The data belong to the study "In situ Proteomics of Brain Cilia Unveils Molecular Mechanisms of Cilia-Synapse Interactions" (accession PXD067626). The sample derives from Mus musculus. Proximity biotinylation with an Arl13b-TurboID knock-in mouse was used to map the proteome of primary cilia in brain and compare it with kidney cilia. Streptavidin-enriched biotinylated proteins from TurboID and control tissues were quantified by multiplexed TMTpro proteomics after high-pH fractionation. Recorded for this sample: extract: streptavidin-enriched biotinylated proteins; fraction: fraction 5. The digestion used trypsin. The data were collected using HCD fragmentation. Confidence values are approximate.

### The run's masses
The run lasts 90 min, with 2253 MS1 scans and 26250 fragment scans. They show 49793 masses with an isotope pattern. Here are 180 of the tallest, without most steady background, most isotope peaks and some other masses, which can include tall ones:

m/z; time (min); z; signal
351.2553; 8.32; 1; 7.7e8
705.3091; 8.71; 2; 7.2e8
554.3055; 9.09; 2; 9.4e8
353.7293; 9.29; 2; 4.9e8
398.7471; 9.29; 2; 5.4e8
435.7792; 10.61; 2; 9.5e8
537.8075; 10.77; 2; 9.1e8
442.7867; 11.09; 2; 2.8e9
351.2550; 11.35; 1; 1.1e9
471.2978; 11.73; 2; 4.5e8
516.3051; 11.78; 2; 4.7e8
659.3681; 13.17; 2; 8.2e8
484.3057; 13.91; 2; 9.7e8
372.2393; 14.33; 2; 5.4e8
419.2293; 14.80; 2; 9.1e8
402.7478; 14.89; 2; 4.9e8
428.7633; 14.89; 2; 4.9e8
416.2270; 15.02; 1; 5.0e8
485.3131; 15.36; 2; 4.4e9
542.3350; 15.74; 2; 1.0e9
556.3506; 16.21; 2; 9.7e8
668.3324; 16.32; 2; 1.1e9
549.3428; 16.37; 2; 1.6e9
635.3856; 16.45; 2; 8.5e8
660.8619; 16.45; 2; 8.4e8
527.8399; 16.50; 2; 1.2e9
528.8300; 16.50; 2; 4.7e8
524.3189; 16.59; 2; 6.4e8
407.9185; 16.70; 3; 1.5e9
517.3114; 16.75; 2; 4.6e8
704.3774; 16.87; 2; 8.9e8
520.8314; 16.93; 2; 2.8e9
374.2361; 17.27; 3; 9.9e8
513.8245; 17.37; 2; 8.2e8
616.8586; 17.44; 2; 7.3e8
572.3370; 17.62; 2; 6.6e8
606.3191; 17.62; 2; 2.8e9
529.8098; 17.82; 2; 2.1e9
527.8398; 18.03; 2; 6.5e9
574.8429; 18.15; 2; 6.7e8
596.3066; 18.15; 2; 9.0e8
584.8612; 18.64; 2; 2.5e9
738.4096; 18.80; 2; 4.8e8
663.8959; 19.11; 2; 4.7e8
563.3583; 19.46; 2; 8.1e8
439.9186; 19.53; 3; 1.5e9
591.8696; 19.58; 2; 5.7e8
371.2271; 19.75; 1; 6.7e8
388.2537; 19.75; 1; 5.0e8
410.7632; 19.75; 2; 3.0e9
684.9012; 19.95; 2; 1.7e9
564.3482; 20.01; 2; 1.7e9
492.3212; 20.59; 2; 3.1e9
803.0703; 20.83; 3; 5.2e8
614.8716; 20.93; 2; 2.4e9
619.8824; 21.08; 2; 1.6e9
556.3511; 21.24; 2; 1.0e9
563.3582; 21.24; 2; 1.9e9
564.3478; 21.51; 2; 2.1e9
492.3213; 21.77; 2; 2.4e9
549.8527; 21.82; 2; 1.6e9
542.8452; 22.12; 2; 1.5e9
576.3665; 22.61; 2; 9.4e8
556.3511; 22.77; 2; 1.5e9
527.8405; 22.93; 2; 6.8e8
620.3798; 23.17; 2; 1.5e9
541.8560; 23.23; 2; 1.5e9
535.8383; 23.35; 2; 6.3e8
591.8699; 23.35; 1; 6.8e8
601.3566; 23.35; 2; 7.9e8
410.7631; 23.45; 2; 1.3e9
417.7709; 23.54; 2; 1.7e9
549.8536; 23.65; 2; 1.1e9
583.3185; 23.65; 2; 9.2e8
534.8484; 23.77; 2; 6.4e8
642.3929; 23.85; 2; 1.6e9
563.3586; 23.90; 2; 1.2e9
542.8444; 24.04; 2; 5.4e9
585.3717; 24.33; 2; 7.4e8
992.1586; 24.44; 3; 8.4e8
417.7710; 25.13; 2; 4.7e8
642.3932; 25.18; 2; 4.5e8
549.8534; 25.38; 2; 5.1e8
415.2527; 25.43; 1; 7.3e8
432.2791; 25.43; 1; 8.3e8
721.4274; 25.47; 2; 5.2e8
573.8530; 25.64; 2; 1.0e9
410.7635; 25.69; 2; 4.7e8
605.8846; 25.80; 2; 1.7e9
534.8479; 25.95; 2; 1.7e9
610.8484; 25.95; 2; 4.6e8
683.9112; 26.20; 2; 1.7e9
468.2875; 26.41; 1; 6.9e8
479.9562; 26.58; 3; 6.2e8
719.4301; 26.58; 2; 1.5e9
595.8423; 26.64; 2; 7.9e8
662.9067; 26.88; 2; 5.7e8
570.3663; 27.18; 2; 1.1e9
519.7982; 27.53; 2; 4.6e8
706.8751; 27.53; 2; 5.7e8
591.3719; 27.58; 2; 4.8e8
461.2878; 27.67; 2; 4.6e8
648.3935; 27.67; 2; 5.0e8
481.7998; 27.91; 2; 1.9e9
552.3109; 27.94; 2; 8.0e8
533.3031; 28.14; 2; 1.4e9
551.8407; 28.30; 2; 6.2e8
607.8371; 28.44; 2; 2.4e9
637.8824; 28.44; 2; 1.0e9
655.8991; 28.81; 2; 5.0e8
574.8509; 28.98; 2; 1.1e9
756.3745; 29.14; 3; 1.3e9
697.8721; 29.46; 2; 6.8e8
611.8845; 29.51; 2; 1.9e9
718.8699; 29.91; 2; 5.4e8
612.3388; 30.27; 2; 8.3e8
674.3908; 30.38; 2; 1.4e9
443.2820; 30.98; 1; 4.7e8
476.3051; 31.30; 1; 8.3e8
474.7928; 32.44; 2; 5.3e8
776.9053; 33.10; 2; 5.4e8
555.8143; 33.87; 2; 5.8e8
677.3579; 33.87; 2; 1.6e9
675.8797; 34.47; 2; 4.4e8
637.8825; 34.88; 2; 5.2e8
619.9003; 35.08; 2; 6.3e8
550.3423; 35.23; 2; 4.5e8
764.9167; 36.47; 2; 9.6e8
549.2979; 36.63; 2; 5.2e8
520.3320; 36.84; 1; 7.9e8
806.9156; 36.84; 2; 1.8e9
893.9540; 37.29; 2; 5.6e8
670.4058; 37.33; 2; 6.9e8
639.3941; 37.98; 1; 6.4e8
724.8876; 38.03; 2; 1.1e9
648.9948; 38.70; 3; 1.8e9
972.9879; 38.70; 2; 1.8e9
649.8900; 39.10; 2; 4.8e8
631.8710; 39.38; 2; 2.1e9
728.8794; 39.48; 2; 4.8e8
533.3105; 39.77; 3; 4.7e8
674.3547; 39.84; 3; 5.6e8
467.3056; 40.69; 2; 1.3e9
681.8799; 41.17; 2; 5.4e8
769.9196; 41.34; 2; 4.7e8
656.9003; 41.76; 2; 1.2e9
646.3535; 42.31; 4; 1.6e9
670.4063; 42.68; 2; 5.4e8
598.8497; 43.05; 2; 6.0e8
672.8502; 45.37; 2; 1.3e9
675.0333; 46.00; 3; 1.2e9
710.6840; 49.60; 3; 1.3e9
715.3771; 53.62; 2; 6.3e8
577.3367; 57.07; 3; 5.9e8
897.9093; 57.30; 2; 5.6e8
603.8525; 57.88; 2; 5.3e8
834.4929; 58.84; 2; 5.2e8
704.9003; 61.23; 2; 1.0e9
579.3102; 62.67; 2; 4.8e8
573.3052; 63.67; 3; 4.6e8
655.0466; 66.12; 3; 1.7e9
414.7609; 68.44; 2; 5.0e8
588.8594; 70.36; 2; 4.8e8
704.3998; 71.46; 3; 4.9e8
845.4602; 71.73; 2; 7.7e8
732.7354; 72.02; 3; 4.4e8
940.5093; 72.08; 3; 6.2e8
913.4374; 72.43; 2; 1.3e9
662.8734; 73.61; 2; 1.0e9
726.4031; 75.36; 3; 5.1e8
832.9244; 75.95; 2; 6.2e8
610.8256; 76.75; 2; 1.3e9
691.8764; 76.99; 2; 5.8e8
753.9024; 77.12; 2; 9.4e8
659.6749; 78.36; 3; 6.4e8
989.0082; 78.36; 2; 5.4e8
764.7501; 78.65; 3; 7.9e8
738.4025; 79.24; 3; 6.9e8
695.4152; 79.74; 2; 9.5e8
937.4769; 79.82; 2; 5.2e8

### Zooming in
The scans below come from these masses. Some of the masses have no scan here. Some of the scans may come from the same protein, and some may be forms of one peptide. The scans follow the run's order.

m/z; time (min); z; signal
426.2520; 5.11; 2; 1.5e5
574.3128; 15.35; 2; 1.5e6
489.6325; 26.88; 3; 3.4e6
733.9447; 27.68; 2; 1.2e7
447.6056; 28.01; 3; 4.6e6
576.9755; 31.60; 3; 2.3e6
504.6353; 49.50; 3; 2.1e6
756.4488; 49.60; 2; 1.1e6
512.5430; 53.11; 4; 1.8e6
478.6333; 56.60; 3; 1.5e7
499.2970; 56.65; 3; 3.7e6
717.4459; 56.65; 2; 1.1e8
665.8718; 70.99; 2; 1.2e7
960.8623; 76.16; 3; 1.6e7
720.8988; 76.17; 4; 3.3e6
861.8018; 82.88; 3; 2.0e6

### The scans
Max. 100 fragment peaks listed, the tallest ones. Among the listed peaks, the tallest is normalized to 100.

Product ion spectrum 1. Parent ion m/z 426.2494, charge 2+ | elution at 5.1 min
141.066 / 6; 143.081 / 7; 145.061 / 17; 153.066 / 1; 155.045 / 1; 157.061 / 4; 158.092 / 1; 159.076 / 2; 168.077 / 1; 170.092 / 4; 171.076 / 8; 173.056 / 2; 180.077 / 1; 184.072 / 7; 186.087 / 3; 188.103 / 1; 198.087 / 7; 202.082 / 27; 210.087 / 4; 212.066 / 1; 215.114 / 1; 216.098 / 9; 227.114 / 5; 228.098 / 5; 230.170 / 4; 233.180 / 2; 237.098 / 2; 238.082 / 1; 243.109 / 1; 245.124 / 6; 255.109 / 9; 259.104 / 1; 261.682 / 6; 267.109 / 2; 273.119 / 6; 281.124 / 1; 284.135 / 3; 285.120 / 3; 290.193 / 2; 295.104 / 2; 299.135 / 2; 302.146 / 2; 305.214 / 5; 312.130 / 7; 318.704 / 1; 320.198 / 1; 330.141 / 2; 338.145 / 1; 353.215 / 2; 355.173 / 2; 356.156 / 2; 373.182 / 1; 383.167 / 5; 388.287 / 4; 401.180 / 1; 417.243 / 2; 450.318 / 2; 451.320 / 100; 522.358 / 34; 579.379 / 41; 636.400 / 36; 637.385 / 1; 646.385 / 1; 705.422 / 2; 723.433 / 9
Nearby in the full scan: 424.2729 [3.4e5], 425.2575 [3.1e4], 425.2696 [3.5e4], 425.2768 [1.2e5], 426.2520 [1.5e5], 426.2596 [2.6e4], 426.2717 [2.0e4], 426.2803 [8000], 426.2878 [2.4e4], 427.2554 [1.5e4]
What each peak is: 451.32 is y1 | 522.36 is y2 | 579.38 is y3 | 636.40 is y4 | 318.70 is y4²⁺ | 723.43 is y5 | 216.10 is b3 | 273.12 is b4 | 330.14 is b5 | 401.18 is b6 | 705.42 is y5-H2O | 353.22 is y5-H2O²⁺ | 198.09 is b3-H2O | 255.11 is b4-H2O | 312.13 is b5-H2O | 383.17 is b6-H2O | 188.10 is a3 | 245.12 is a4 | 302.15 is a5 | 373.18 is a6 | 417.24 is p-H2O²⁺ | 141.07 is int. AS-H2O | 145.06 is int. SG | 159.08 is int. AS | 184.07 is int. SGG-H2O | 186.09 is int. GGA | 202.08 is int. SGG | 305.21 is tag ion
Best match: GASGGAK(tmtpro) (98%)
Source protein: Adhesion G protein-coupled receptor L1 (Adgrl1, Q80TR1)

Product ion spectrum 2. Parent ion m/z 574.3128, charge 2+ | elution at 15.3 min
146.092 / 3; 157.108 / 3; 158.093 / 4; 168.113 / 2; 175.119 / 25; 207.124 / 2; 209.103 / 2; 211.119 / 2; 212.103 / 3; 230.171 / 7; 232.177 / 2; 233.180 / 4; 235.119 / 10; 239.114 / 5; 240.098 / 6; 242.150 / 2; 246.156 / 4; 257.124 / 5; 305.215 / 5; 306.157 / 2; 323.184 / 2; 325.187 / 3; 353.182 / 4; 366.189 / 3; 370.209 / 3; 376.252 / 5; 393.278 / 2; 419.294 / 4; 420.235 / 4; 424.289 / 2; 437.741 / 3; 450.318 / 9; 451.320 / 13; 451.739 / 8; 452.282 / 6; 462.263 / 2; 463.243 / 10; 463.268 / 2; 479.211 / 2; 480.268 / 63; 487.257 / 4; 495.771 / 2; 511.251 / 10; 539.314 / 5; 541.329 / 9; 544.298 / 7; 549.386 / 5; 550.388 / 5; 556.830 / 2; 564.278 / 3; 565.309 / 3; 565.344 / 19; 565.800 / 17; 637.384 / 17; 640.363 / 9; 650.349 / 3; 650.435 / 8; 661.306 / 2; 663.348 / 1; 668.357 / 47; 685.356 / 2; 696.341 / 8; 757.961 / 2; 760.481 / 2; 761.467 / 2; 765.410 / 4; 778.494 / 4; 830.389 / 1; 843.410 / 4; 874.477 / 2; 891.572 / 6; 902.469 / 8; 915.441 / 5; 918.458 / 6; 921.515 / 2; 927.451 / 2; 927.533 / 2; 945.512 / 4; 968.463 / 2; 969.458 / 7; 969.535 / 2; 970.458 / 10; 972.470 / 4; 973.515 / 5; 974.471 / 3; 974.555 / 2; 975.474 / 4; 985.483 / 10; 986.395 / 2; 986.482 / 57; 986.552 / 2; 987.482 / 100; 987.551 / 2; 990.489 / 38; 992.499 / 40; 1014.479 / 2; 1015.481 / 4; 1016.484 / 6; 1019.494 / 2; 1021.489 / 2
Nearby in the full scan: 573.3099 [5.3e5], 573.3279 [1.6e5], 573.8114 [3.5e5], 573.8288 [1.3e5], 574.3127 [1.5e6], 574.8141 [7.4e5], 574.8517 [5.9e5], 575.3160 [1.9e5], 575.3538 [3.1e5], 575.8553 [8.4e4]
What each peak is: 175.12 is y1 | 246.16 is y2 | 480.27 is y4 | 696.34 is y6 | 452.28 is b1 | 539.31 is b2 | 668.36 is b3 | 765.41 is b4 | 902.47 is b5 | 451.74 is b5²⁺ | 973.52 is b6 | 487.26 is b6²⁺ | 157.11 is y1-H2O | 158.09 is y1-NH3 | 366.19 is y3-NH3 | 463.24 is y4-NH3 | 650.35 is b3-H2O | 424.29 is a1 | 640.36 is a3 | 874.48 is a5 | 945.51 is a6 | 565.31 is p-H2O²⁺ | 565.80 is p-NH3²⁺ | 306.16 is int. PHA | 305.22 is tag ion
Best match: (tmtpro)-FSEPHAR (95%)
Source protein: cAMP-dependent protein kinase catalytic subunit beta (Prkacb, P68181) (or a close relative)

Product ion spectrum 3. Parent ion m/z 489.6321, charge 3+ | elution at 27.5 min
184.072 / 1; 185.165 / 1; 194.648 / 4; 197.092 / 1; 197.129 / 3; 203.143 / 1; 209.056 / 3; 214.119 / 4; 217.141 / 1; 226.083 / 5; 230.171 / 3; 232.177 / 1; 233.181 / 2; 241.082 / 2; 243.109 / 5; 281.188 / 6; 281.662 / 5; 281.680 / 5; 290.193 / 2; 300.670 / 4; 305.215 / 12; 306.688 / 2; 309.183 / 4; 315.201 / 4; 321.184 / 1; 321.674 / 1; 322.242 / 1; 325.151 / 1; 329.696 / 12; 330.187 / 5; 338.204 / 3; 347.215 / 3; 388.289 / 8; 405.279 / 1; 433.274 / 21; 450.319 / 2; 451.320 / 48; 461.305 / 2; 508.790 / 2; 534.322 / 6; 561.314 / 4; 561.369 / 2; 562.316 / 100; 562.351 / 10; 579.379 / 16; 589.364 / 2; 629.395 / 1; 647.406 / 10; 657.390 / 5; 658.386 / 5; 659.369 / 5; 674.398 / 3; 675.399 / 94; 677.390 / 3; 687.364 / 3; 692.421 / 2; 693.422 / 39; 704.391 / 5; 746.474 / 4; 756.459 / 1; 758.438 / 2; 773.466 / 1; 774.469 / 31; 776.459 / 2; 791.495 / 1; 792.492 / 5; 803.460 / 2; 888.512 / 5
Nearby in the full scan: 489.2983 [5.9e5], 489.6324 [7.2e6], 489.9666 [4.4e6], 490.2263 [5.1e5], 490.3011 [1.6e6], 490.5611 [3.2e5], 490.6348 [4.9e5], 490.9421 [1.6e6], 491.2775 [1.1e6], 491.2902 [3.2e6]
What each peak is: 451.32 is y1 | 579.38 is y2 | 290.19 is y2²⁺ | 693.42 is y3 | 347.22 is y3²⁺ | 792.49 is y4 | 433.27 is b1 | 562.32 is b2 | 675.40 is b3 | 774.47 is b4 | 888.51 is b5 | 561.37 is y2-H2O | 562.35 is y2-NH3 | 281.68 is y2-NH3²⁺ | 657.39 is b3-H2O | 756.46 is b4-H2O | 405.28 is a1 | 534.32 is a2 | 647.41 is a3 | 746.47 is a4 | 214.12 is int. VN | 243.11 is int. NQ | 305.22 is tag ion
Best match: (tmtpro)-QELVNQK(tmtpro) (99%)
Source protein: Phosphatidylinositol transfer protein alpha isoform (Pitpna, P53810)

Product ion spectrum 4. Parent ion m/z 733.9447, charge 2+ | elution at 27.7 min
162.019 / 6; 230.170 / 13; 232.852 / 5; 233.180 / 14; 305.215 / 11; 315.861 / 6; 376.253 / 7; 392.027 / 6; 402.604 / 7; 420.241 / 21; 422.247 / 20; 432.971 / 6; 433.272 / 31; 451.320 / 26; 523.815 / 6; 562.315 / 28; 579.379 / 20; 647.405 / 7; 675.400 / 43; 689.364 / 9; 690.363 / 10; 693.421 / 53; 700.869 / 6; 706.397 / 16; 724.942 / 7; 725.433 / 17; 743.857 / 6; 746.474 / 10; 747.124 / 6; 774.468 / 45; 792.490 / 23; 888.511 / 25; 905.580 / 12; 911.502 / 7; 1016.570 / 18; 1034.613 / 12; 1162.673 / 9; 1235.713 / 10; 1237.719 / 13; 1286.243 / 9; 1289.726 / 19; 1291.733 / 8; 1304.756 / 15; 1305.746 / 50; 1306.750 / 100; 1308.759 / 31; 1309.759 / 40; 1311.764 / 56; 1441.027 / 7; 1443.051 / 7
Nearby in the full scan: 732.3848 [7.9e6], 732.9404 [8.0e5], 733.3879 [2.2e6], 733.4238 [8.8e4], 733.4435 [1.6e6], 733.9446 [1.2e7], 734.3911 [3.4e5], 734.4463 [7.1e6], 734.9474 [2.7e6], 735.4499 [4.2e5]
The same neutral mass as scan 3, in a different charge state and at about the same time. The peaks in common include scan 3's b2, b3, b4, b5, y1, y2, y3 and y4.
What each peak is: 451.32 is y1 | 579.38 is y2 | 693.42 is y3 | 792.49 is y4 | 905.58 is y5 | 1034.61 is y6 | 433.27 is b1 | 562.32 is b2 | 675.40 is b3 | 774.47 is b4 | 888.51 is b5 | 1016.57 is b6 | 647.41 is a3 | 746.47 is a4 | 724.94 is p-H2O²⁺ | 725.43 is p-NH3²⁺ | 305.22 is tag ion
Best match: (tmtpro)-QELVNQK(tmtpro) (99%)
Source protein: Phosphatidylinositol transfer protein alpha isoform (Pitpna, P53810)

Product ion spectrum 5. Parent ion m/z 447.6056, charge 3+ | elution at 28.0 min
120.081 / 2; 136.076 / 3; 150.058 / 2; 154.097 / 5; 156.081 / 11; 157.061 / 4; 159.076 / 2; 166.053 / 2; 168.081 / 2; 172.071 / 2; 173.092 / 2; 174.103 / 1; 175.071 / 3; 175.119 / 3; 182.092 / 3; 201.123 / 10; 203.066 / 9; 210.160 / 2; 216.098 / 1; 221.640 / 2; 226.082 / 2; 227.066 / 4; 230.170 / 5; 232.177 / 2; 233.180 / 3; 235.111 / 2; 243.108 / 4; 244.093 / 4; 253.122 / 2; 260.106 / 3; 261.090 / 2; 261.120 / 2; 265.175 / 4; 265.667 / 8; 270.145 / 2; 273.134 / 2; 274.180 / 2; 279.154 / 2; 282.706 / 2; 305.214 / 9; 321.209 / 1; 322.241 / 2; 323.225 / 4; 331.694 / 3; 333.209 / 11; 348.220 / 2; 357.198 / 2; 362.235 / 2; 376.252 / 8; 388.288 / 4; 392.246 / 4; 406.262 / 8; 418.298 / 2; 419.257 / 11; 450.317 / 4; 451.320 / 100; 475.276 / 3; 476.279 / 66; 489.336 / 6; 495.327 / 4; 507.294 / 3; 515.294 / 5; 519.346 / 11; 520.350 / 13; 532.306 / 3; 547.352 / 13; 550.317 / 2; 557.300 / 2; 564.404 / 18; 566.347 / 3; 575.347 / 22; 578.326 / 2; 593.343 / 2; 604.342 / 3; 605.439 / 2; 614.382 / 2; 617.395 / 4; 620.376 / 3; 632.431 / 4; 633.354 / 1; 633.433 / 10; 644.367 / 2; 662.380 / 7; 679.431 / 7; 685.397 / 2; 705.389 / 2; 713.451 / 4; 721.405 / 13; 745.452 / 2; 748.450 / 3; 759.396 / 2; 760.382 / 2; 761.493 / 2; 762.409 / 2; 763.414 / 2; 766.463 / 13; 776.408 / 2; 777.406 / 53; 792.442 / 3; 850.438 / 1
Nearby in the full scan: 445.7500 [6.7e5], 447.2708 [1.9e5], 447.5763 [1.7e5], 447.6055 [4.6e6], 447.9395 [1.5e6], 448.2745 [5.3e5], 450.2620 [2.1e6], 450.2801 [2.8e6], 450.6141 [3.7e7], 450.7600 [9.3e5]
What each peak is: 451.32 is y1 | 564.40 is y2 | 282.71 is y2²⁺ | 679.43 is y3 | 766.46 is y4 | 419.26 is b1 | 476.28 is b2 | 575.35 is b3 | 662.38 is b4 | 777.41 is b5 | 748.45 is y4-H2O | 644.37 is b4-H2O | 759.40 is b5-H2O | 760.38 is b5-NH3 | 547.35 is a3 | 175.07 is int. SD-CO | 203.07 is int. SD | 305.21 is tag ion
Best match: (tmtpro)-NGVSDIK(tmtpro) (98%)
Source protein: cAMP-dependent protein kinase catalytic subunit beta (Prkacb, P68181)

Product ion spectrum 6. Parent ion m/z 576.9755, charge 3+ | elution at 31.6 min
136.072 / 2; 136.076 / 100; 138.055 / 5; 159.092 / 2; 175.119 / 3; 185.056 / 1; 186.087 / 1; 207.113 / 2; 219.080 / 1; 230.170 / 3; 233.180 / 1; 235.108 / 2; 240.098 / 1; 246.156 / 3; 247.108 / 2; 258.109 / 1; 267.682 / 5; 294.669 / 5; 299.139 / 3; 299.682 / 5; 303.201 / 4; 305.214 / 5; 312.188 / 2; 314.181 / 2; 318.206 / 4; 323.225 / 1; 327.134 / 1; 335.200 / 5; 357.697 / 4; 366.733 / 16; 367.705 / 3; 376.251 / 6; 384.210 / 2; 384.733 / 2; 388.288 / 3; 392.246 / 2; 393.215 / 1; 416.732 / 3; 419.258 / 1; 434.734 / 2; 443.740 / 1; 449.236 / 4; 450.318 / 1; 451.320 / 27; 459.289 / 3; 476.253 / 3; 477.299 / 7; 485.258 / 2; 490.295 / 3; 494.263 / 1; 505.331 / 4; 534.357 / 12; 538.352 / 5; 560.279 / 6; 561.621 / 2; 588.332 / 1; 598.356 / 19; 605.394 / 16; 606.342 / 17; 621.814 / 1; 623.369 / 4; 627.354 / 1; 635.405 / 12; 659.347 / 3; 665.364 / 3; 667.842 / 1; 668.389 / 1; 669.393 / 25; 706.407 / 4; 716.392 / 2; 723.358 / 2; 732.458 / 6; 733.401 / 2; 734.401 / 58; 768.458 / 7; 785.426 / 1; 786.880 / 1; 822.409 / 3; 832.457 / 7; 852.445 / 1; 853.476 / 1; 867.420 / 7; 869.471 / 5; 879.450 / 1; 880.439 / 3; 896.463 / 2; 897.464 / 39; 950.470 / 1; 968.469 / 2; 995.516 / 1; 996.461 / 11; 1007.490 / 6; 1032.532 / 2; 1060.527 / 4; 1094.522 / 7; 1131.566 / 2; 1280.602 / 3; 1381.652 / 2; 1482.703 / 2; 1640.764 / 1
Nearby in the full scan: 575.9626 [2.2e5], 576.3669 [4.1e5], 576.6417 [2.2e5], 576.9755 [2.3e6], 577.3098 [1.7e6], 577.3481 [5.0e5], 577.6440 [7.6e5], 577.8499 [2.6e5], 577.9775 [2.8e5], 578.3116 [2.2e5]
What each peak is: 451.32 is y1 | 598.36 is y2 | 299.68 is y2²⁺ | 669.39 is y3 | 335.20 is y3²⁺ | 832.46 is y4 | 416.73 is y4²⁺ | 995.52 is y5 | 376.25 is b1 | 477.30 is b2 | 606.34 is b3 | 734.40 is b4 | 897.46 is b5 | 1060.53 is b6 | 1131.57 is b7 | 534.36 is y2-CH4SO | 267.68 is y2-CH4SO²⁺ | 605.39 is y3-CH4SO | 303.20 is y3-CH4SO²⁺ | 768.46 is y4-CH4SO | 384.73 is y4-CH4SO²⁺ | 459.29 is b2-H2O | 588.33 is b3-H2O | 716.39 is b4-H2O | 879.45 is b5-H2O | 880.44 is b5-NH3 | 706.41 is a4 | 869.47 is a5 | 1032.53 is a6 | 207.11 is int. YA-CO | 219.08 is int. AM(ox) | 235.11 is int. YA | 240.10 is int. EQ-H2O | 258.11 is int. EQ | 299.14 is int. YY-CO | 327.13 is int. YY | 136.08 is imm(Y) | 305.21 is tag ion
Best match: (tmtpro)-ATEQYYAM(ox)K(tmtpro) (99%)
Source protein: cAMP-dependent protein kinase catalytic subunit beta (Prkacb, P68181)

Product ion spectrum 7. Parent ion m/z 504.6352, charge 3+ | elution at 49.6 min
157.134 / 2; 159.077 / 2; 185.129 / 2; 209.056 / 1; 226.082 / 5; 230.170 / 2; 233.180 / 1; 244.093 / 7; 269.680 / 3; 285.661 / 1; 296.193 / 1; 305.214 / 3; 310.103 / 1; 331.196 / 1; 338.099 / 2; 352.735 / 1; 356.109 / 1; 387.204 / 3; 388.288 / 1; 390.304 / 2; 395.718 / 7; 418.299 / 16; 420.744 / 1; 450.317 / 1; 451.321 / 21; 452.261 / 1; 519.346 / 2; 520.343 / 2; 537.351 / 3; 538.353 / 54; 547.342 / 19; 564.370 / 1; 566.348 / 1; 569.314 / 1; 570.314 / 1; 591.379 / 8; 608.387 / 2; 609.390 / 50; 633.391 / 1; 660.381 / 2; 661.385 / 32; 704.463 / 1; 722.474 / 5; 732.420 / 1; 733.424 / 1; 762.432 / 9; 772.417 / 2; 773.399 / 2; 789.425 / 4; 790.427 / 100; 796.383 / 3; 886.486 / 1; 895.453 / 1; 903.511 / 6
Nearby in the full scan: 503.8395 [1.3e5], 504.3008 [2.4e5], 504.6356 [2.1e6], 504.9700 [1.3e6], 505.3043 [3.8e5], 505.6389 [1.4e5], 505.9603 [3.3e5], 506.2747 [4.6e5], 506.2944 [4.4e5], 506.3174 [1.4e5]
What each peak is: 451.32 is y1 | 538.35 is y2 | 269.68 is y2²⁺ | 609.39 is y3 | 722.47 is y4 | 418.30 is b1 | 547.34 is b2 | 661.39 is b3 | 790.43 is b4 | 903.51 is b5 | 520.34 is y2-H2O | 591.38 is y3-H2O | 296.19 is y3-H2O²⁺ | 704.46 is y4-H2O | 352.74 is y4-H2O²⁺ | 772.42 is b4-H2O | 773.40 is b4-NH3 | 886.49 is b5-NH3 | 390.30 is a1 | 519.35 is a2 | 633.39 is a3 | 762.43 is a4 | 157.13 is int. LA-CO | 159.08 is int. AS | 185.13 is int. LA | 226.08 is int. EN-H2O | 244.09 is int. EN | 305.21 is tag ion
Best match: (tmtpro)-LENELASK(tmtpro) (99%)
Source protein: Liprin-alpha-3 (Ppfia3, P60469)

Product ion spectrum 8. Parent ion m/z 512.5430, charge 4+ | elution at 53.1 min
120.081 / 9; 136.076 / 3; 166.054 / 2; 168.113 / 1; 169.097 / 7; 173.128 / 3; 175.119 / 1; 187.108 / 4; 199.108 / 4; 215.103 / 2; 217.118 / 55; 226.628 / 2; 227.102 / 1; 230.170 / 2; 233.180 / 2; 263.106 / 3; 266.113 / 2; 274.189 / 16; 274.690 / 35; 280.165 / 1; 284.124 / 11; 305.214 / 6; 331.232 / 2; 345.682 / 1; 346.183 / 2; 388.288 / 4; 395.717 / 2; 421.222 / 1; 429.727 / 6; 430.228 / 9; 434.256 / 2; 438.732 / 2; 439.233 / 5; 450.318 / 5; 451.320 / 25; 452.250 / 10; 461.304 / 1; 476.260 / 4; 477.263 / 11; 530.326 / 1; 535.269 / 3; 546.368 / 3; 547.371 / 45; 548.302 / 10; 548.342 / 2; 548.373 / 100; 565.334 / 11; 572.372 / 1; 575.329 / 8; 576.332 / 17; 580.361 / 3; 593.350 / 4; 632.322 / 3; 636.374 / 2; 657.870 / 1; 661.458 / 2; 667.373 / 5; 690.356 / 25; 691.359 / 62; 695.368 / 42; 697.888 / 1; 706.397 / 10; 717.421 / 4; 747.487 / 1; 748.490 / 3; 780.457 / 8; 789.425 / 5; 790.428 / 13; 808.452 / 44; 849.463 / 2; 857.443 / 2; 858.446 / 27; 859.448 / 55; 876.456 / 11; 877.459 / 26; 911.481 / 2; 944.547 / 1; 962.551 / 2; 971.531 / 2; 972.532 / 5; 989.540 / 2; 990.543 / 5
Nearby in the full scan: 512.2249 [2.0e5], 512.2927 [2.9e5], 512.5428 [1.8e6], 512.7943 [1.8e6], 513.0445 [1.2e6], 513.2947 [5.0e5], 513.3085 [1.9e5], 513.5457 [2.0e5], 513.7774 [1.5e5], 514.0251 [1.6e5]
What each peak is: 451.32 is y1 | 580.36 is y2 | 717.42 is y3 | 944.55 is y5 | 593.35 is y8²⁺ | 657.87 is y9²⁺ | 706.40 is y10²⁺ | 452.25 is b1 | 565.33 is b2 | 636.37 is b3 | 697.89 is y10-NH3²⁺ | 572.37 is b3-CH4SO | 305.21 is tag ion
Best match: (tmtpro)-M(ox)LAPEGALNIHEK(tmtpro) (90%)
Source protein: Phosphatidylinositol transfer protein alpha isoform (Pitpna, P53810)

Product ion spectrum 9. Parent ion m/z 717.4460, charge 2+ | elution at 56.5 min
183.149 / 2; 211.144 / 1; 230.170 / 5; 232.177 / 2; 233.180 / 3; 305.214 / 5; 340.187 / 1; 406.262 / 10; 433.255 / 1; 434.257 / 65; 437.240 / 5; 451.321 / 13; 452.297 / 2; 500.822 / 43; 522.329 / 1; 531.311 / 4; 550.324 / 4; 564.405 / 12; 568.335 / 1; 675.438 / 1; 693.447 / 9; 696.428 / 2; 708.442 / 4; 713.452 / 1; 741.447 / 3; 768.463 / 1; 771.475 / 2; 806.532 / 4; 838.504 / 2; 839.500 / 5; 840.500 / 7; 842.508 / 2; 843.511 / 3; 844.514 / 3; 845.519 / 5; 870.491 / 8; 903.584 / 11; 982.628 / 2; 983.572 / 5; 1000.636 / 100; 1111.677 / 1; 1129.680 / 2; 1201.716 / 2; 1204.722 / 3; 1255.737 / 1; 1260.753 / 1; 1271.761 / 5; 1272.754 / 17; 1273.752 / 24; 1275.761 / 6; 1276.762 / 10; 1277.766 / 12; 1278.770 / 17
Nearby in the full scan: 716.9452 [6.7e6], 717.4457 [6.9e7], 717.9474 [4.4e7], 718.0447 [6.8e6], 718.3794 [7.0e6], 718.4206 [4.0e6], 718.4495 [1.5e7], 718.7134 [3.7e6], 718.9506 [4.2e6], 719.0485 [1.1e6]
What each peak is: 451.32 is y1 | 564.41 is y2 | 693.45 is y3 | 806.53 is y4 | 903.58 is y5 | 452.30 is y5²⁺ | 1000.64 is y6 | 500.82 is y6²⁺ | 434.26 is b1 | 531.31 is b2 | 741.45 is b4 | 870.49 is b5 | 983.57 is b6 | 675.44 is y3-H2O | 982.63 is y6-H2O | 406.26 is a1 | 713.45 is a4 | 708.44 is p-H2O²⁺ | 183.15 is int. PL-CO | 211.14 is int. PL | 340.19 is int. PLE | 437.24 is int. PPLE | 550.32 is int. PPLEL | 305.21 is tag ion
Best match: (tmtpro)-EPPLELK(tmtpro) (99%)
Source protein: Actin-related protein 2/3 complex subunit 2 (Arpc2, Q9CVB6)

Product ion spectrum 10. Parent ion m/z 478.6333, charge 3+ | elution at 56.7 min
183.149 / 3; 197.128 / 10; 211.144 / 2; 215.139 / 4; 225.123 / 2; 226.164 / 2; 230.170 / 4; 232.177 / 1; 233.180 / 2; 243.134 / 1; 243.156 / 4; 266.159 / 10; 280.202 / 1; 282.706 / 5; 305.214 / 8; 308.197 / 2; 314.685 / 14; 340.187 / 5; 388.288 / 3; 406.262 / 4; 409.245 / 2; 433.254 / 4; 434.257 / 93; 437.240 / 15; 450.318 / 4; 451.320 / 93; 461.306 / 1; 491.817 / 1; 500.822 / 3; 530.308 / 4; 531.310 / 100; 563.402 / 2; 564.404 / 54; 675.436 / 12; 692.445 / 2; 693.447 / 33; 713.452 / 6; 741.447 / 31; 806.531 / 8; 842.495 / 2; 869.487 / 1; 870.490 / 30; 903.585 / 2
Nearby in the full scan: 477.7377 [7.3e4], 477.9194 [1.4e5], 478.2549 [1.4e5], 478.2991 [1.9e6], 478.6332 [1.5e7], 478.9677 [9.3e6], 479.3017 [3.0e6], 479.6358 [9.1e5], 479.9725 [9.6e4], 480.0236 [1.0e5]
Same neutral mass as scan 9, at another charge and at about the same time. Recurring here: that scan's b4, b5, y1, y2, y3, y4, y5 and y6²⁺.
What each peak is: 451.32 is y1 | 226.16 is y1²⁺ | 564.40 is y2 | 282.71 is y2²⁺ | 693.45 is y3 | 806.53 is y4 | 903.59 is y5 | 500.82 is y6²⁺ | 434.26 is b1 | 531.31 is b2 | 741.45 is b4 | 870.49 is b5 | 675.44 is y3-H2O | 491.82 is y6-H2O²⁺ | 406.26 is a1 | 713.45 is a4 | 842.50 is a5 | 183.15 is int. PL-CO | 211.14 is int. PL | 215.14 is int. LE-CO | 225.12 is int. LE-H2O | 243.13 is int. LE | 308.20 is int. PPL | 340.19 is int. PLE | 437.24 is int. PPLE | 305.21 is tag ion
Best match: (tmtpro)-EPPLELK(tmtpro) (99%)
Source protein: Actin-related protein 2/3 complex subunit 2 (Arpc2, Q9CVB6)

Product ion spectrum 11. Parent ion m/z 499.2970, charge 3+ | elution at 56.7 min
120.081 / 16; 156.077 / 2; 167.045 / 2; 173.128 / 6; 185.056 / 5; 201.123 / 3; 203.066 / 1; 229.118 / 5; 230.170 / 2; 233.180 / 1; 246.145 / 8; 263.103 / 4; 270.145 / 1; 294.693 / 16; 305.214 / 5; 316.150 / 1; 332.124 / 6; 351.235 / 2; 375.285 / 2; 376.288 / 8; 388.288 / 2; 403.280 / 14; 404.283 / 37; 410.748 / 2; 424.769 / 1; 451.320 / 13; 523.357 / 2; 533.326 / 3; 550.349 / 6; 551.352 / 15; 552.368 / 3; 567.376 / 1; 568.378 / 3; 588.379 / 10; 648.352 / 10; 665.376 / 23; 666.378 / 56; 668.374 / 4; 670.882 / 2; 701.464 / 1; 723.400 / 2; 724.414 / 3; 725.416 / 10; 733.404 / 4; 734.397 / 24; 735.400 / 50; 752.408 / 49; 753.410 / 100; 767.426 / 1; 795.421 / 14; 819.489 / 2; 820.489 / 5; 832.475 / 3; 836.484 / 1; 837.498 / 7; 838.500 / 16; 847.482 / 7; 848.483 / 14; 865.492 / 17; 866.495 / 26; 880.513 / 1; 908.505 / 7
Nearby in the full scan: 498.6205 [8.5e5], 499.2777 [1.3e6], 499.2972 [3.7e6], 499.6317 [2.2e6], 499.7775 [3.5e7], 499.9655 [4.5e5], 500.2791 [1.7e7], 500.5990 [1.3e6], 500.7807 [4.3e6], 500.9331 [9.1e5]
What each peak is: 451.32 is y1 | 588.38 is y2 | 294.69 is y2²⁺ | 701.46 is y3 | 351.24 is y3²⁺ | 424.77 is y4²⁺ | 404.28 is b1 | 533.33 is b2 | 648.35 is b3 | 795.42 is b4 | 908.51 is b5 | 376.29 is a1 | 767.43 is a4 | 880.51 is a5 | 120.08 is imm(F) | 305.21 is tag ion
Best match: (tmtpro)-VEN(deam)FIHK(tmtpro) (99%)
Source protein: Phosphatidylinositol transfer protein alpha isoform (Pitpna, P53810)

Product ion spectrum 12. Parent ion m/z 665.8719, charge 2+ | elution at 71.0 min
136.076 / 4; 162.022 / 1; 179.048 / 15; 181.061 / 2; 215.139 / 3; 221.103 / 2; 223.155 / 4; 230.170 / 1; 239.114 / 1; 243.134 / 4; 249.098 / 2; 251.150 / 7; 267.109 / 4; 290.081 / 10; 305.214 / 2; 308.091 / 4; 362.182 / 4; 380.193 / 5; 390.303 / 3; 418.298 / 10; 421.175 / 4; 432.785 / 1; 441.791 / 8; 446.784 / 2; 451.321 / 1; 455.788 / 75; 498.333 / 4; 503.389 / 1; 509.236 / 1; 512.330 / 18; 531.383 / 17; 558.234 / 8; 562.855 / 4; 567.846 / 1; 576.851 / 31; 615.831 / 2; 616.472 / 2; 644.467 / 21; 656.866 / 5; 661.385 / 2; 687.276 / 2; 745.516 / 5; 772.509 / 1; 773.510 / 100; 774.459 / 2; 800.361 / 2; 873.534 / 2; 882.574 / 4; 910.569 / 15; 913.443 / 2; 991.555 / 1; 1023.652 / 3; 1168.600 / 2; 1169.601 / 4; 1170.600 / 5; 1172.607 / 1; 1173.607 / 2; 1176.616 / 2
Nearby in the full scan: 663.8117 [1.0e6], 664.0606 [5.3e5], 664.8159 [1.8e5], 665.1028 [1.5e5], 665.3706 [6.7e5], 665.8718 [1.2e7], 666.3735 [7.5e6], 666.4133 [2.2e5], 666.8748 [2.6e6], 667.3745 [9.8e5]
What each peak is: 179.05 is y1 | 308.09 is y2 | 421.18 is y3 | 558.23 is y4 | 687.28 is y5 | 800.36 is y6 | 913.44 is y7 | 418.30 is b1 | 531.38 is b2 | 644.47 is b3 | 773.51 is b4 | 910.57 is b5 | 455.79 is b5²⁺ | 1023.65 is b6 | 512.33 is b6²⁺ | 576.85 is b7²⁺ | 290.08 is y2-H2O | 446.78 is b5-H2O²⁺ | 567.85 is b7-H2O²⁺ | 390.30 is a1 | 503.39 is a2 | 616.47 is a3 | 745.52 is a4 | 882.57 is a5 | 656.87 is p-H2O²⁺ | 215.14 is int. LE-CO | 223.16 is int. HL-CO | 239.11 is int. EH-CO | 243.13 is int. LE | 249.10 is int. EH-H2O | 251.15 is int. HL | 267.11 is int. EH | 362.18 is int. LEH-H2O | 380.19 is int. LEH | 509.24 is int. EHLE | 305.21 is tag ion
Best match: (tmtpro)-LLLEHLEC(cam) (99%)
Source protein: Liprin-alpha-3 (Ppfia3, P60469) (or a close relative)

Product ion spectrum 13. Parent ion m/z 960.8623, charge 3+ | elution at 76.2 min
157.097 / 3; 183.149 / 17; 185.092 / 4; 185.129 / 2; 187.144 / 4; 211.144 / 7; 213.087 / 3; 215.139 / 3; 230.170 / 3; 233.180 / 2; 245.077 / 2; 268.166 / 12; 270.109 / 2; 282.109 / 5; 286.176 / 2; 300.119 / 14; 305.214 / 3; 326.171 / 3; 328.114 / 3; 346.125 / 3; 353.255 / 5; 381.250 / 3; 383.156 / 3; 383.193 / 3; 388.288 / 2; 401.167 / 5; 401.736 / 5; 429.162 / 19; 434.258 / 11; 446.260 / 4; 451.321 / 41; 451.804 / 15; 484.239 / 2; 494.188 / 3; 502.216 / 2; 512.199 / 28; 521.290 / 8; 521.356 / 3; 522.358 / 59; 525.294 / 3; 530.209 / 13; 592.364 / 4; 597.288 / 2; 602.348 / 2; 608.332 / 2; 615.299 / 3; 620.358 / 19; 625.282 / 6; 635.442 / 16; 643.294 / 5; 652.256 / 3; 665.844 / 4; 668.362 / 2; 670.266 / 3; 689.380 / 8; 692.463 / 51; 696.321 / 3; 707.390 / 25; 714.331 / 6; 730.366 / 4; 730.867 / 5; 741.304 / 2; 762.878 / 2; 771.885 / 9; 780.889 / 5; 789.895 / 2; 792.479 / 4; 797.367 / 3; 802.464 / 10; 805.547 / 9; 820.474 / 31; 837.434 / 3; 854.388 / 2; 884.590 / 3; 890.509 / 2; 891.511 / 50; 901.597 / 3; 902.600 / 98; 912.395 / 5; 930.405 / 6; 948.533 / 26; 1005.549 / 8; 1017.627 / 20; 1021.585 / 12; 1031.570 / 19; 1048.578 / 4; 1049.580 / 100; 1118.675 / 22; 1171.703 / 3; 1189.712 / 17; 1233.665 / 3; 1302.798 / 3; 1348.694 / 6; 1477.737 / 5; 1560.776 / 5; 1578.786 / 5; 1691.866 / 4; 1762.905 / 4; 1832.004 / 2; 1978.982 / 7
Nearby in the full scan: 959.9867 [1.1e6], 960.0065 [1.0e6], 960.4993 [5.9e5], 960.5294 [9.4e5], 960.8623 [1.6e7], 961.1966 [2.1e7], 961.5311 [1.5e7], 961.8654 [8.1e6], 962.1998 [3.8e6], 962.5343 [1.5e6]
What each peak is: 451.32 is y1 | 522.36 is y2 | 635.44 is y3 | 692.46 is y4 | 805.55 is y5 | 902.60 is y6 | 451.80 is y6²⁺ | 1017.63 is y7 | 1118.68 is y8 | 1189.71 is y9 | 1302.80 is y10 | 1832.00 is y15 | 434.26 is b1 | 521.29 is b2 | 620.36 is b3 | 707.39 is b4 | 820.47 is b5 | 891.51 is b6 | 948.53 is b7 | 1049.58 is b8 | 1233.67 is b10 | 1348.69 is b11 | 1477.74 is b12 | 1578.79 is b13 | 1691.87 is b14 | 1762.91 is b15 | 1978.98 is b17 | 1171.70 is y9-H2O | 602.35 is b3-H2O | 689.38 is b4-H2O | 802.46 is b5-H2O | 1031.57 is b8-H2O | 1560.78 is b13-H2O | 592.36 is a3 | 792.48 is a5 | 1021.59 is a8 | 157.10 is int. PS-CO | 183.15 is int. PL-CO | 185.09 is int. PS | 185.13 is int. LA | 187.14 is int. TL-CO | 211.14 is int. PL | 213.09 is int. DP | 215.14 is int. TL | 245.08 is int. DE | 268.17 is int. PLG | 282.11 is int. PSD-H2O | 286.18 is int. TLA | 300.12 is int. PSD | 326.17 is int. DPL | 328.11 is int. DET-H2O | 346.13 is int. DET | 381.25 is int. PLGL | 383.19 is int. DPLG | 401.17 is int. TPSD | 429.16 is int. PSDE | 530.21 is int. PSDET | 643.29 is int. PSDETL | 305.21 is tag ion
Best match: (tmtpro)-ESVSLAGTPSDETLATDPLGLAK(tmtpro) (99%)
Source protein: Liprin-alpha-3 (Ppfia3, P60469)

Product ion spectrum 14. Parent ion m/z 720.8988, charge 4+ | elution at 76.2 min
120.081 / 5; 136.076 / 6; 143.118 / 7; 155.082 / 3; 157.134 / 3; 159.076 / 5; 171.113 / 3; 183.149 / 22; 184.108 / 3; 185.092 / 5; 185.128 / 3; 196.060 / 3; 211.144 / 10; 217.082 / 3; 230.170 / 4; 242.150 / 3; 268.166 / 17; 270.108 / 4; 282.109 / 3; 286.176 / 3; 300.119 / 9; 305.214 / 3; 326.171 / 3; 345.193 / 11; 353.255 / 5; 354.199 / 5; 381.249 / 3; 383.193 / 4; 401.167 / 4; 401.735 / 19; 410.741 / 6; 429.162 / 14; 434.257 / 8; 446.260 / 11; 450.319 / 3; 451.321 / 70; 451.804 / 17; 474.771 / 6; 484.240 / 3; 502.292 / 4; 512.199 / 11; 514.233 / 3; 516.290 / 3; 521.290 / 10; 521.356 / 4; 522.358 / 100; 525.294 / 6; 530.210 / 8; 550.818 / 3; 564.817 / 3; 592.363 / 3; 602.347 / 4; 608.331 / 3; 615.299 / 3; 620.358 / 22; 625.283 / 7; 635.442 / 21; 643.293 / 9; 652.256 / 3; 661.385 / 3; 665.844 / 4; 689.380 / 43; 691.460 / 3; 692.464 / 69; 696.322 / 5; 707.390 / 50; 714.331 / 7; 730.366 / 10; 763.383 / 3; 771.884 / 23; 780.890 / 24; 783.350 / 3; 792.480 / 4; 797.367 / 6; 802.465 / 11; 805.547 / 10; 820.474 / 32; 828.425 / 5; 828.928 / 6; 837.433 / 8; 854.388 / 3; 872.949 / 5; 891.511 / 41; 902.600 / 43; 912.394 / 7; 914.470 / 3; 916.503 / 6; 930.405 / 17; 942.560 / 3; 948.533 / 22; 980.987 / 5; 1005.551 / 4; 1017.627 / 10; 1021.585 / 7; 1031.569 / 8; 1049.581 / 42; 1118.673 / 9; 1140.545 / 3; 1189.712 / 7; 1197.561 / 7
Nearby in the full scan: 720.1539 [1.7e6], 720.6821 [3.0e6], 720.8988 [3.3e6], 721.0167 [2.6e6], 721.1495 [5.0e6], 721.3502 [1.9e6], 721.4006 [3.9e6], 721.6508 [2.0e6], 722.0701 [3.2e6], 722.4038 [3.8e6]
The same neutral mass as scan 13, in a different charge state and at about the same time. The peaks in common include that scan's y3, y4, y5, y6, y6²⁺, y7, y8 and y9.
What each peak is: 451.32 is y1 | 522.36 is y2 | 635.44 is y3 | 692.46 is y4 | 805.55 is y5 | 902.60 is y6 | 451.80 is y6²⁺ | 1017.63 is y7 | 1118.67 is y8 | 1189.71 is y9 | 916.50 is y15²⁺ | 434.26 is b1 | 521.29 is b2 | 620.36 is b3 | 707.39 is b4 | 820.47 is b5 | 891.51 is b6 | 948.53 is b7 | 1049.58 is b8 | 602.35 is b3-H2O | 689.38 is b4-H2O | 802.47 is b5-H2O | 1031.57 is b8-H2O | 592.36 is a3 | 792.48 is a5 | 1021.59 is a8 | 143.12 is int. LG-CO | 157.13 is int. LA-CO | 159.08 is int. GT | 171.11 is int. LG | 183.15 is int. PL-CO | 185.09 is int. PS | 185.13 is int. LA | 211.14 is int. PL | 217.08 is int. TD | 242.15 is int. LAG | 268.17 is int. PLG | 282.11 is int. PSD-H2O | 286.18 is int. TLA | 300.12 is int. PSD | 326.17 is int. DPL | 381.25 is int. PLGL | 383.19 is int. DPLG | 401.17 is int. TPSD | 429.16 is int. PSDE | 530.21 is int. PSDET | 643.29 is int. PSDETL | 305.21 is tag ion
Best match: (tmtpro)-ESVSLAGTPSDETLATDPLGLAK(tmtpro) (99%)
Source protein: Liprin-alpha-3 (Ppfia3, P60469)

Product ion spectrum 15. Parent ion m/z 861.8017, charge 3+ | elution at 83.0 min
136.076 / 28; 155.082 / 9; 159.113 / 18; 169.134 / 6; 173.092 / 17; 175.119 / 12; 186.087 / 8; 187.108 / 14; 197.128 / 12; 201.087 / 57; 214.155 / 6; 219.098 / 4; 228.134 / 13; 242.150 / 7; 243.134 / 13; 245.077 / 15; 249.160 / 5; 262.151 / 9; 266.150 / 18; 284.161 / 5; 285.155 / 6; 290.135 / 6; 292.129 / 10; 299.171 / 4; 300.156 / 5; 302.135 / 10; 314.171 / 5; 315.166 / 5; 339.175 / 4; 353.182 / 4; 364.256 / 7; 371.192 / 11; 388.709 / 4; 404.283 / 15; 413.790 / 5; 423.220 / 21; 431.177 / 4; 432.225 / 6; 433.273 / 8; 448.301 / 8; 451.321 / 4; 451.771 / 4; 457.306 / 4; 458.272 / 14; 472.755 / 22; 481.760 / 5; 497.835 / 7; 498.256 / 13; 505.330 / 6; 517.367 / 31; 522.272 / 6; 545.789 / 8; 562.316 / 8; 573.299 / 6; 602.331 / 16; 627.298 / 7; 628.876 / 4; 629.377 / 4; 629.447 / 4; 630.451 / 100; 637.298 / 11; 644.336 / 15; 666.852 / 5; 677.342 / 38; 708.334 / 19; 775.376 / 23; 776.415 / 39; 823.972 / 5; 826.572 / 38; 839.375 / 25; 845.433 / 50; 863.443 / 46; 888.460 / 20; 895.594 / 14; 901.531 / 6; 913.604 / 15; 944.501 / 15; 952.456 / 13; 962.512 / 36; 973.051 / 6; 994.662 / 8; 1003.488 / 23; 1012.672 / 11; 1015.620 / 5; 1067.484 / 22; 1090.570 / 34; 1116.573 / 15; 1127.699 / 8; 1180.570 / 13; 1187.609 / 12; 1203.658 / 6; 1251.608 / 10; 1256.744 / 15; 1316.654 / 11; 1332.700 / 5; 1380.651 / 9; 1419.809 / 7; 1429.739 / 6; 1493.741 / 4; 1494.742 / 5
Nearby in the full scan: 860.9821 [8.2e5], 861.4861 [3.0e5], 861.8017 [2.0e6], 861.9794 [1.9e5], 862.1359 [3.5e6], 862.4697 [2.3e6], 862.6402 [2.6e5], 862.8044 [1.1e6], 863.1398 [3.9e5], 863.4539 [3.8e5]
What each peak is: 219.10 is y2 | 290.14 is y3 | 404.28 is b1 | 517.37 is b2 | 630.45 is b3 | 826.57 is b5 | 913.60 is b6 | 1012.67 is b7 | 1127.70 is b8 | 1256.74 is b9 | 1419.81 is b10 | 201.09 is y2-H2O | 371.19 is y4-H2O | 895.59 is b6-H2O | 994.66 is b7-H2O | 266.15 is int. PVS-H2O | 284.16 is int. PVS | 285.16 is int. QVG | 299.17 is int. GQL | 300.16 is int. VAE | 302.14 is int. SVD | 431.18 is int. SVDE | 498.26 is int. PVSVD | 627.30 is int. PVSVDE | 136.08 is imm(Y)
Best match: (tmtpro)-VILPVSVDEYQVGQLYSVAEA (99%)
Source protein: Phosphatidylinositol transfer protein alpha isoform (Pitpna, P53810)

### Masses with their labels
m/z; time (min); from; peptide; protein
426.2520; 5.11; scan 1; GASGGAK(tmtpro); Adgrl1
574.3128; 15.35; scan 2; (tmtpro)-FSEPHAR; Prkacb (or a close relative)
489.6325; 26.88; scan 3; (tmtpro)-QELVNQK(tmtpro); Pitpna
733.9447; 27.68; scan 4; (tmtpro)-QELVNQK(tmtpro); Pitpna
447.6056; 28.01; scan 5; (tmtpro)-NGVSDIK(tmtpro); Prkacb
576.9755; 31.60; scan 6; (tmtpro)-ATEQYYAM(ox)K(tmtpro); Prkacb
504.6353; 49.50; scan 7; (tmtpro)-LENELASK(tmtpro); Ppfia3
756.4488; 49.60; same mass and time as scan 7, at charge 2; (tmtpro)-LENELASK(tmtpro); Ppfia3
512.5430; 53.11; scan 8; (tmtpro)-M(ox)LAPEGALNIHEK(tmtpro); Pitpna
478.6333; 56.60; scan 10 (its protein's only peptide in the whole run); (tmtpro)-EPPLELK(tmtpro); Arpc2 (rests on one peptide)
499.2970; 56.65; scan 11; (tmtpro)-VEN(deam)FIHK(tmtpro); Pitpna
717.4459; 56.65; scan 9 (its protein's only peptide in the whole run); (tmtpro)-EPPLELK(tmtpro); Arpc2 (rests on one peptide)
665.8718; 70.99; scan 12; (tmtpro)-LLLEHLEC(cam); Ppfia3 (or a close relative)
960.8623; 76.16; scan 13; (tmtpro)-ESVSLAGTPSDETLATDPLGLAK(tmtpro); Ppfia3
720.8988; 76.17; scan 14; (tmtpro)-ESVSLAGTPSDETLATDPLGLAK(tmtpro); Ppfia3
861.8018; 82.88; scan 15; (tmtpro)-VILPVSVDEYQVGQLYSVAEA; Pitpna

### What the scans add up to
- Scans 2, 5 and 6: 3 peptides of cAMP-dependent protein kinase catalytic subunit beta (Prkacb, P68181). These scans cover residues 65-73, 139-145 and 287-293 of its 351 residues. 1 of the peptides could also come from a close relative.
- Scans 3, 4, 8, 11 and 15: 4 peptides of Phosphatidylinositol transfer protein alpha isoform (Pitpna, P53810). These scans cover residues 9-29, 75-87, 180-186 and 210-216 of its 271 residues.
- Scans 7, 12, 13 and 14: 3 peptides of Liprin-alpha-3 (Ppfia3, P60469). These scans cover residues 115-122, 329-336 and 785-807 of its 1194 residues. 1 of the peptides could also come from a close relative.